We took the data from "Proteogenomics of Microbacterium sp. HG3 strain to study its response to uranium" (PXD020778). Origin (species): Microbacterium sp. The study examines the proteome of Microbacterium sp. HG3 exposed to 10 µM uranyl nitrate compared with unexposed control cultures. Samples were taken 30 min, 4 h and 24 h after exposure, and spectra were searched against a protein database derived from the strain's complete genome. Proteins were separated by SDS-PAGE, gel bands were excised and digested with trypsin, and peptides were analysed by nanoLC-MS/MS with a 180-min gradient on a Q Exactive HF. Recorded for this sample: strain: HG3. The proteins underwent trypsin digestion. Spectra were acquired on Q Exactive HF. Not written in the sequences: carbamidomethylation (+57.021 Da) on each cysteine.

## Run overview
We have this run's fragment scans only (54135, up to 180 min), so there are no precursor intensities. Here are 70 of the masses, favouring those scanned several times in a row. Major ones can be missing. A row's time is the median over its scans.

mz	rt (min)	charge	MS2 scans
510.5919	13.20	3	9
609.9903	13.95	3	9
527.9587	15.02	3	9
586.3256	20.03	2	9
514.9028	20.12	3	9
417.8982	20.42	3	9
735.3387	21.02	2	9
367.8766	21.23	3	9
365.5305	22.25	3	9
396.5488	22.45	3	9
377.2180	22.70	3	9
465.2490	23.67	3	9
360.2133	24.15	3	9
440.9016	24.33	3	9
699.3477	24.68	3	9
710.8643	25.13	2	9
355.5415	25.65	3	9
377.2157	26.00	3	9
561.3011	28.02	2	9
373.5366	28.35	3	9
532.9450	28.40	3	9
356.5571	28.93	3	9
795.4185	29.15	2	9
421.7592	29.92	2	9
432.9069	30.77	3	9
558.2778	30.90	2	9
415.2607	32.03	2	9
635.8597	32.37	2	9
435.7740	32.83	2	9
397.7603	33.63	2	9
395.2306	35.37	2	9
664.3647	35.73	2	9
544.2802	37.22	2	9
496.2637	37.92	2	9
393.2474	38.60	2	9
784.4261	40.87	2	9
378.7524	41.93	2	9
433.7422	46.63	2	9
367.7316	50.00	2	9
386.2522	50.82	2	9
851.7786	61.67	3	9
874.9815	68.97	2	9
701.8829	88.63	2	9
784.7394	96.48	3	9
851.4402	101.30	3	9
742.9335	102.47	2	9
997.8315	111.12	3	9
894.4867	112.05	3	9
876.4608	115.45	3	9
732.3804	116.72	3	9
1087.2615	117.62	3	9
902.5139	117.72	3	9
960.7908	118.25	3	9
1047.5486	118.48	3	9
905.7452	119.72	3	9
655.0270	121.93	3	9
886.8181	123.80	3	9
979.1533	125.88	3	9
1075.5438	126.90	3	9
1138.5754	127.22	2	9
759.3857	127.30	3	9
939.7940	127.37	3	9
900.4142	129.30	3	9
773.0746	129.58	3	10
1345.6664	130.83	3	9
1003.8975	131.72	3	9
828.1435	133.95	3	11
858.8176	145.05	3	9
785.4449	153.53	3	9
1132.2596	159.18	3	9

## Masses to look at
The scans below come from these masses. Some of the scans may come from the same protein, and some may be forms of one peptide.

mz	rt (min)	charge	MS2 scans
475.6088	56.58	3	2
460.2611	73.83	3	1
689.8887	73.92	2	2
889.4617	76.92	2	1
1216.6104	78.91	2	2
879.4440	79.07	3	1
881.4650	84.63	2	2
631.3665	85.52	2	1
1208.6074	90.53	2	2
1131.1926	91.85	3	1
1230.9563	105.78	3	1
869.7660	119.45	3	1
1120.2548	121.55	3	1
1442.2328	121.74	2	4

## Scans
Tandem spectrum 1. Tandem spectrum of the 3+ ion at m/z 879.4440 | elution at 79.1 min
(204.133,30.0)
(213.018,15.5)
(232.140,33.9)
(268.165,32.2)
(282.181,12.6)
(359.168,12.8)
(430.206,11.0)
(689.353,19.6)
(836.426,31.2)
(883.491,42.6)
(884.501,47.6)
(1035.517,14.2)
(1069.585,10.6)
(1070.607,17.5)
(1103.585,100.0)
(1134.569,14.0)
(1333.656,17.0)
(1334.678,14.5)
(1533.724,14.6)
Candidate: TAWAASDRVM[Oxidation]VVTEPGLFSVAAADR
Posterior probability: 0.90
From: ParA family protein (NMQ05_07075, A0ACD4BA50, Microbacterium maritypicum)
Explained peaks: 1103.585 y11, 268.165 PGL internal, 836.426 y8, 689.353 y7, 1333.656 y13, 1533.724 b14, 359.168 b3, 430.206 b4

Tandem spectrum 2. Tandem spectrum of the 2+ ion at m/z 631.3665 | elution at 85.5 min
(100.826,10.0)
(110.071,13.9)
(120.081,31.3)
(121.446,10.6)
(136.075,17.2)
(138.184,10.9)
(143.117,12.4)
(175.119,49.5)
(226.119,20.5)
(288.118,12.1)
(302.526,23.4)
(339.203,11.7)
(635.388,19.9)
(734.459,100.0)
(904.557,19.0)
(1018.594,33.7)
Candidate: GSVNGIVVTLFR
Posterior probability: 0.90
Explained peaks: 734.459 y6, 175.119 y1, 1018.594 y9, 120.081 immonium F, 226.119 b3-H2O, 635.388 y5, 904.557 y8

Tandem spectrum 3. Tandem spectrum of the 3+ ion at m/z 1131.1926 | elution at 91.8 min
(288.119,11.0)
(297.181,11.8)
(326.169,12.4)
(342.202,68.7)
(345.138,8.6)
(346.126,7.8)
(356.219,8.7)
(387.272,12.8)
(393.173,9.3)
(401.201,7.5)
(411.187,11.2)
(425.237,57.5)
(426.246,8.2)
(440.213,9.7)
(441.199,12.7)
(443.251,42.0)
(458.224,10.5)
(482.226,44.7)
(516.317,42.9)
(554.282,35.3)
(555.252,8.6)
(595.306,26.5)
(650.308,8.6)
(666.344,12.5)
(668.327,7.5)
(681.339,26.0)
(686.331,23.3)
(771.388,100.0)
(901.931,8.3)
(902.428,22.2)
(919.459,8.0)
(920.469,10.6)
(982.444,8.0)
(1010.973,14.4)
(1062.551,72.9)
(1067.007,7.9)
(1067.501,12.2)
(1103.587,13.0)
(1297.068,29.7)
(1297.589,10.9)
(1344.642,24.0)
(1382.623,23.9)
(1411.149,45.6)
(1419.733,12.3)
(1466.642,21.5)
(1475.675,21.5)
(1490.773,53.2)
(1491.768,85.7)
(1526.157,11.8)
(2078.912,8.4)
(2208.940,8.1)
Candidate: DILTEGGLTEDDLGCPASWPSDSSTRDELVR
Posterior probability: 0.90
Explained peaks: 1062.551 y9, 342.202 b3, 425.237 b4-H2O, 516.317 y4, 443.251 b4, 554.282 b5-H2O, 1297.068 y23^2+, 681.339 y12^2+, 1344.642 y12-NH3, 686.331 b7, 1466.642 y27-NH3^2+, 387.272 y3, 1067.501 y19^2+ 13C, 288.119 TEG internal, 345.138 TEGG internal, 901.931 y16^2+, 1067.007 y19^2+, 346.126 TED internal, 668.327 b7-H2O, 401.201 LTEG internal
Probable co-eluting peptide: KGWDYGVIALSTQAPPSEALAS, charge 2, m/z 1131.08; its peaks: 771.388 y8, 1103.587 b10, 1419.733 b13, 1490.773 b14

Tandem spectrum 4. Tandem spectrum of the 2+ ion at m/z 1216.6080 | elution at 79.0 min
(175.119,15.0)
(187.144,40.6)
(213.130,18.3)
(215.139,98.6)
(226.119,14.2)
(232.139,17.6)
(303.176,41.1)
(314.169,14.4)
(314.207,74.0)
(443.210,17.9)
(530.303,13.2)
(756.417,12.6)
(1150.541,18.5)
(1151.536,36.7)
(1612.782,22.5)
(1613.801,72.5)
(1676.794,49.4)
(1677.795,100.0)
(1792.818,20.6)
Candidate: TLVVDLDPQSDVSTGM[Oxidation]DIQVAGR
Posterior probability: 0.90
From: ParA family protein (NMQ05_07075, A0ACD4BA50, Microbacterium maritypicum)
Explained peaks: 215.139 b2, 314.207 b3, 1676.794 y16, 303.176 y3, 187.144 a2, 1612.782 y16-CH4SO, 1150.541 y11, 443.210 VDLD internal, 232.139 y2, 175.119 y1, 314.169 VVD internal, 226.119 PQ internal, 530.303 y5, 756.417 b7

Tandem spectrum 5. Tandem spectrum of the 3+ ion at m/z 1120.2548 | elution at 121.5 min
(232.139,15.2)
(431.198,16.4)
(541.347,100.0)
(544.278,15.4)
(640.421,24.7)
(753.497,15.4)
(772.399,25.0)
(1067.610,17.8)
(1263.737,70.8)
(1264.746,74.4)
Candidate: AMEVLIDLPGASTENPADVATPVGDAALVPLVGR
Posterior probability: 0.90
Explained peaks: 541.347 y5, 1264.746 y13 13C, 1263.737 y13, 772.399 b7, 640.421 y6, 1067.610 y11, 431.198 b4, 544.278 b5, 753.497 y7, 232.139 y2

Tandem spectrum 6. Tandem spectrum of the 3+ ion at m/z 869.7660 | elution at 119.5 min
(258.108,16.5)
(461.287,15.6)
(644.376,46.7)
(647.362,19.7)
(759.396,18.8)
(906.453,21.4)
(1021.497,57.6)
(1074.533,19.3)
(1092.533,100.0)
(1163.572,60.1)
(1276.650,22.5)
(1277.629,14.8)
Candidate: PLHIWPGDSAQELAADFDQLLDR
Posterior probability: 0.90
From: ParA family protein (NMQ05_07075, A0ACD4BA50, Microbacterium maritypicum)
Explained peaks: 1092.533 y9, 1163.572 y10, 1021.497 y8, 644.376 y5, 1276.650 y11, 906.453 y7, 647.362 b5, 1074.533 b10, 759.396 y6, 258.108 QE internal, 461.287 b4

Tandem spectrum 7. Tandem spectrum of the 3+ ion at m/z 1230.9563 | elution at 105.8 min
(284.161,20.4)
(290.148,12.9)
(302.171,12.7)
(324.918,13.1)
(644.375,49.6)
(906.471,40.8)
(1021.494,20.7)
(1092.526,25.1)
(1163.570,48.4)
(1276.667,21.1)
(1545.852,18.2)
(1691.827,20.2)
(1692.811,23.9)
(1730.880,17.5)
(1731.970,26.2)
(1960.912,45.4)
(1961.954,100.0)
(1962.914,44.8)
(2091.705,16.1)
Relative to scan 6, this peptide measures about 1083.57 Da heavier. Recurring here: that scan's y5, y7, y8, y9, y10 and y11.
Candidate: TSLQQAQGAAKPLHIWPGDSAQELAADFDQLLDR
Posterior probability: 0.90
From: ParA family protein (NMQ05_07075, A0ACD4BA50, Microbacterium maritypicum)
Explained peaks: 644.375 y5, 1163.570 y10, 1960.912 y18, 906.471 y7, 1092.526 y9, 1276.667 y11, 1021.494 y8, 284.161 b3-H2O, 1691.827 y15, 290.148 y2, 302.171 b3

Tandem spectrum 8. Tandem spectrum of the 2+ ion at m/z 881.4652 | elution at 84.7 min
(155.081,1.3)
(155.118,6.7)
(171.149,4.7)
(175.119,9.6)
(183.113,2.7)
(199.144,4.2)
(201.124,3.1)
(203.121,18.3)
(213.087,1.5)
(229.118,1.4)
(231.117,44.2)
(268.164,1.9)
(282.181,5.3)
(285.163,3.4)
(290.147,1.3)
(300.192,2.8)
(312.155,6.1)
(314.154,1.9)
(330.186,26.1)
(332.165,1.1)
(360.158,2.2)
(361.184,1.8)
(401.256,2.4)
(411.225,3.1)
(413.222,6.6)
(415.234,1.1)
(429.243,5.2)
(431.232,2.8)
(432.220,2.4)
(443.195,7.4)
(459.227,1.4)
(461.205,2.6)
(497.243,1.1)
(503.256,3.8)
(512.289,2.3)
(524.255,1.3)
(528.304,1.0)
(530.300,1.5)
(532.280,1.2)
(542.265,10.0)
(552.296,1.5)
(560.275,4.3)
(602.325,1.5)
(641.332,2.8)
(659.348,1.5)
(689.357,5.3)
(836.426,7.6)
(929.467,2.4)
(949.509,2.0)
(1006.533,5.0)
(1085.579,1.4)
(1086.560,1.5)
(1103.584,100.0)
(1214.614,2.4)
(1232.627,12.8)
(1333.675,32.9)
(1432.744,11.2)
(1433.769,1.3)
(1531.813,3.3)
Compared with scan 1, this peptide measures about 874.39 Da lighter. Recurring here: scan 1's y7, y8, y11 and y13.
Candidate: VMVVTEPGLFSVAAADR
Posterior probability: 0.99
From: ParA family protein (NMQ05_07075, A0ACD4BA50, Microbacterium maritypicum)
Explained peaks: 1103.584 y11, 231.117 b2, 1333.675 y13, 330.186 b3, 203.121 a2, 1232.627 y12, 1432.744 y14, 175.119 y1, 836.426 y8, 282.181 VVT-H2O internal, 689.357 y7, 1006.533 y10, 171.149 VV-CO internal, 199.144 VV internal, 503.256 y5, 1531.813 y15, 201.124 VT internal, 641.332 b6-H2O, 431.232 MVVT internal, 300.192 VVT internal, 183.113 VT-H2O internal, 432.220 y4, 1214.614 y12-H2O, 512.289 b5-H2O, 949.509 y9, 268.164 PGL internal, 361.184 y3, 602.325 y6, 1086.560 y11-NH3, 552.296 y11^2+, 530.300 b5, 659.348 b6, 1085.579 y11-H2O, 155.081 PG internal, 290.147 y2, 415.234 PGLF internal

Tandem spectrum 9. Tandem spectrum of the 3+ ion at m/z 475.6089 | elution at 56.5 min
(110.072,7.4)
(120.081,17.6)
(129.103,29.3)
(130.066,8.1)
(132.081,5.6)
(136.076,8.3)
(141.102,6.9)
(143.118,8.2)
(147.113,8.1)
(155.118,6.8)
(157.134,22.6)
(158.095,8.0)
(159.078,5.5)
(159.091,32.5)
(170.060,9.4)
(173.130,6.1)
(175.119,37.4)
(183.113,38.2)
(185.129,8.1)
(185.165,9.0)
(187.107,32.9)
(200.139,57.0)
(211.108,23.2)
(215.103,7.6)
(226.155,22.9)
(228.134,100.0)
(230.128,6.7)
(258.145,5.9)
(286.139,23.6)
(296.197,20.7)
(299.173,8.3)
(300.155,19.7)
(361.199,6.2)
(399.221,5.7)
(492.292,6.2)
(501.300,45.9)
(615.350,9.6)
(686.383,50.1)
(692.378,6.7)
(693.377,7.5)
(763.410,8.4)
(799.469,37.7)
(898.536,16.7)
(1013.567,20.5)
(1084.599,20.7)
Candidate: LNIADVLANPKEK
Posterior probability: 0.99
From: ParA family protein (NMQ05_07075, A0ACD4BA50, Microbacterium maritypicum)
Explained peaks: 228.134 b2, 200.139 a2, 686.383 y6, 501.300 y4, 799.469 y7, 187.107 DV-CO internal, 129.103 y1-H2O, 286.139 ADV internal, 211.108 b2-NH3, 226.155 PK internal, 157.134 IA-CO internal, 1084.599 y10, 1013.567 y9, 300.155 IAD internal, 898.536 y8, 615.350 y5, 299.173 y5-H2O^2+, 185.129 IA internal, 147.113 y1, 130.066 y2-NH3^2+, 215.103 DV internal, 258.145 y2-H2O, 399.221 IADV internal

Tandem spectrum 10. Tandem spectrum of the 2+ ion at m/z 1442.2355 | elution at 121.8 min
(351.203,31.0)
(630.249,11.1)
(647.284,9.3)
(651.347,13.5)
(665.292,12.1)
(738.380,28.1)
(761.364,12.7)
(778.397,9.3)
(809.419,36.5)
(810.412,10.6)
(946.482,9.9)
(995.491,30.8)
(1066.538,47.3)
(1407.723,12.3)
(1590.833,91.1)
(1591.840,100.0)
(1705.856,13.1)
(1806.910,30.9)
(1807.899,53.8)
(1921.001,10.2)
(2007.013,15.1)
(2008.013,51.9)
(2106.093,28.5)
Candidate: STFNNTIVSITDPSGAVIAWASSGGVGFK
Posterior probability: 0.90
From: 30S ribosomal protein S11 (rpsK, A0ACD4B3U1, Microbacterium maritypicum)
Explained peaks: 1591.840 y17 13C, 1590.833 y17, 1807.899 y19 13C, 1066.538 y11, 809.419 y9, 351.203 y3, 1806.910 y19, 995.491 y10, 2106.093 y22, 738.380 y8, 2007.013 y21, 651.347 y7, 1705.856 y18, 665.292 b6, 647.284 b6-H2O

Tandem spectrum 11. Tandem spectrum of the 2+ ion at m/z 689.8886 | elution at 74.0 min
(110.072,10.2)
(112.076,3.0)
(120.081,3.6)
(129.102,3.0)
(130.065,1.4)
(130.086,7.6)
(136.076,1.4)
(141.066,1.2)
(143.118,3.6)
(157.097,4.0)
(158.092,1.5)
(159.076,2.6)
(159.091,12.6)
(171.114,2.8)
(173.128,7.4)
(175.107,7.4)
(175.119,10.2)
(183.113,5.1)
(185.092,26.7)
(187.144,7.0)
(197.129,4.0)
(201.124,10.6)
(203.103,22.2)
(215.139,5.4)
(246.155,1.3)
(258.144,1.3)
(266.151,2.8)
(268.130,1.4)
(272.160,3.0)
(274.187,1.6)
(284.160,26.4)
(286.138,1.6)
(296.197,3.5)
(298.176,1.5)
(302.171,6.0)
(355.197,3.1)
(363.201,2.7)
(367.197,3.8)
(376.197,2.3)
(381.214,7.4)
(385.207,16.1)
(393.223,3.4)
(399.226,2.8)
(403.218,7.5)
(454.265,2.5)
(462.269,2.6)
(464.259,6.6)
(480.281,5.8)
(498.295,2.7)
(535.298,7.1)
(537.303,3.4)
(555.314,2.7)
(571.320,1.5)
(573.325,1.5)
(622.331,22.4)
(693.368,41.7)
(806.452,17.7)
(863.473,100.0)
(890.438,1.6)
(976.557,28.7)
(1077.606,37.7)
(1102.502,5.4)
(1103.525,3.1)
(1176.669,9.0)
Candidate: TTVTLGLASAAFAR
Posterior probability: 0.99
From: ParA family protein (NMQ05_07075, A0ACD4BA50, Microbacterium maritypicum)
Explained peaks: 863.473 y9, 693.368 y7, 1077.606 y11, 976.557 y10, 185.092 b2-H2O, 284.160 b3-H2O, 622.331 y6, 203.103 b2, 806.452 y8, 385.207 b4-H2O, 201.124 TV internal, 175.119 y1, 1176.669 y12, 403.218 b4, 173.128 TV-CO internal, 175.107 a2, 535.298 y5, 187.144 TL-CO internal, 464.259 y4, 302.171 b3, 215.139 TL internal, 183.113 TV-H2O internal, 197.129 TL-H2O internal, 143.118 LG-CO internal, 120.081 immonium F, 393.223 y3, 272.160 TLG internal, 171.114 LG internal, 498.295 b5-H2O, 555.314 b6-H2O, 159.076 AS internal, 376.197 y3-NH3, 573.325 b6, 158.092 y1-NH3, 246.155 y2, 141.066 AS-H2O internal

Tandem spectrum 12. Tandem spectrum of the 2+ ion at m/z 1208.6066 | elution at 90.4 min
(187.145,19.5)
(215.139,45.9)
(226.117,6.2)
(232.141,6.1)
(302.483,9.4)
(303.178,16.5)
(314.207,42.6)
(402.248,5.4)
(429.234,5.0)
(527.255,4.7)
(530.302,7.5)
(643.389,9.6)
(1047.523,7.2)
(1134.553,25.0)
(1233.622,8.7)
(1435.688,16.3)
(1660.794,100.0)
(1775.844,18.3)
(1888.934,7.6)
Against scan 4, this peptide measures about 16.00 Da lighter. Recurring here: scan 4's b2, b3, y2, y3 and y5. Shifted by that mass: scan 4's y11 to 1134.553, y16 to 1660.794.
Candidate: TLVVDLDPQSDVSTGMDIQVAGR
Posterior probability: 0.99
From: ParA family protein (NMQ05_07075, A0ACD4BA50, Microbacterium maritypicum)
Explained peaks: 1660.794 y16, 215.139 b2, 314.207 b3, 1134.553 y11, 187.145 a2, 1775.844 y17, 303.178 y3, 1435.688 y14, 643.389 y6, 1233.622 y12, 1888.934 y18, 530.302 y5, 1047.523 y10, 226.117 PQ internal, 232.141 y2, 402.248 y4

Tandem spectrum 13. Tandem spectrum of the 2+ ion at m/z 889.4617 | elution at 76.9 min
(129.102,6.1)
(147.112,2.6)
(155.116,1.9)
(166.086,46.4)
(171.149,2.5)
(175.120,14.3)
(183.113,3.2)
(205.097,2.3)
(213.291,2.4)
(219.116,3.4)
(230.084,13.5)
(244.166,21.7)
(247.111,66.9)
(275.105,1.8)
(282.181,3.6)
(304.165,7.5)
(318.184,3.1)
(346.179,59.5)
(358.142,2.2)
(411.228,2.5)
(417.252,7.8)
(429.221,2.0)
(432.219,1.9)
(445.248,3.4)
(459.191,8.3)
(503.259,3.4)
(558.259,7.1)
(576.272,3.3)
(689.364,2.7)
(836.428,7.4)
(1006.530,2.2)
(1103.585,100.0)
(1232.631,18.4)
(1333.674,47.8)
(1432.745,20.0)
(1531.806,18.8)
Relative to scan 8, the neutral mass is about 15.99 Da heavier. The peaks in common include that scan's y7, y8, y10, y11, y12, y13, y14 and y15. Shifted by that mass: scan 8's b2 to 247.111, b3 to 346.179.
Candidate: VM[Oxidation]VVTEPGLFSVAAADR
Posterior probability: 0.99
From: ParA family protein (NMQ05_07075, A0ACD4BA50, Microbacterium maritypicum)
Explained peaks: 1103.585 y11, 247.111 b2, 346.179 b3, 1333.674 y13, 1432.745 y14, 1531.806 y15, 1232.631 y12, 175.120 y1, 417.252 a4, 836.428 y8, 282.181 b3-CH4SO, 219.116 a2, 445.248 b4, 503.259 y5, 183.113 b2-CH4SO, 318.184 a3, 689.364 y7, 1006.530 y10, 432.219 y4

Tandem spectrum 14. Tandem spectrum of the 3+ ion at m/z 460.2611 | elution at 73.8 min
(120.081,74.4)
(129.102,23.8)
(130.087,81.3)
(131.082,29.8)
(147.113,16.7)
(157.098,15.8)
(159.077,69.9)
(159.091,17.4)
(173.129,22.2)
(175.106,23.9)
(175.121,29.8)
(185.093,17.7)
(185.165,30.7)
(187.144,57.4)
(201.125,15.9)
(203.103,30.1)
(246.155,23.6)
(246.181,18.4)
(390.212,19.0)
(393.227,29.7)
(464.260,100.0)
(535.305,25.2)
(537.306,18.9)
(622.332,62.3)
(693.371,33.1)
The same neutral mass as scan 11, at another charge and at about the same time. The peaks in common include scan 11's b2, y1, y2, y3, y4, y5, y6 and y7.
Candidate: TTVTLGLASAAFAR
Posterior probability: 0.99
From: ParA family protein (NMQ05_07075, A0ACD4BA50, Microbacterium maritypicum)
Explained peaks: 464.260 y4, 120.081 immonium F, 159.077 AS internal, 622.332 y6, 693.371 y7, 203.103 b2, 131.082 AS-CO internal, 175.121 y1, 393.227 y3, 535.305 y5, 175.106 a2, 246.155 y2, 173.129 TV-CO internal, 185.093 b2-H2O, 201.125 TV internal

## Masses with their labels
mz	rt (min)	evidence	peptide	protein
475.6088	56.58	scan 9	LNIADVLANPKEK	ParA family protein (A0ACD4BA50)
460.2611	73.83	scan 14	TTVTLGLASAAFAR	ParA family protein (A0ACD4BA50)
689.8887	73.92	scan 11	TTVTLGLASAAFAR	ParA family protein (A0ACD4BA50)
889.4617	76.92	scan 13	VM[Oxidation]VVTEPGLFSVAAADR	ParA family protein (A0ACD4BA50)
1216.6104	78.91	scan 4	TLVVDLDPQSDVSTGM[Oxidation]DIQVAGR	ParA family protein (A0ACD4BA50)
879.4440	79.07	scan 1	TAWAASDRVM[Oxidation]VVTEPGLFSVAAADR	ParA family protein (A0ACD4BA50)
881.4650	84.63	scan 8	VMVVTEPGLFSVAAADR	ParA family protein (A0ACD4BA50)
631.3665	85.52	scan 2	GSVNGIVVTLFR	-
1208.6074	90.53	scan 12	TLVVDLDPQSDVSTGMDIQVAGR	ParA family protein (A0ACD4BA50)
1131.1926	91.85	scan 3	DILTEGGLTEDDLGCPASWPSDSSTRDELVR	-
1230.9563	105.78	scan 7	TSLQQAQGAAKPLHIWPGDSAQELAADFDQLLDR	ParA family protein (A0ACD4BA50)
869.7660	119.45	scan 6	PLHIWPGDSAQELAADFDQLLDR	ParA family protein (A0ACD4BA50)
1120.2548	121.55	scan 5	AMEVLIDLPGASTENPADVATPVGDAALVPLVGR	-
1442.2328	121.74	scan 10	STFNNTIVSITDPSGAVIAWASSGGVGFK	rpsK

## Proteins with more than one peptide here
- Scans 1, 4, 6, 7, 8, 9, 11, 12, 13 and 14: 7 peptides of ParA family protein (NMQ05_07075, A0ACD4BA50, Microbacterium maritypicum). These scans cover residues 16-29, 33-68, 140-164 and 221-254 of its 270 residues.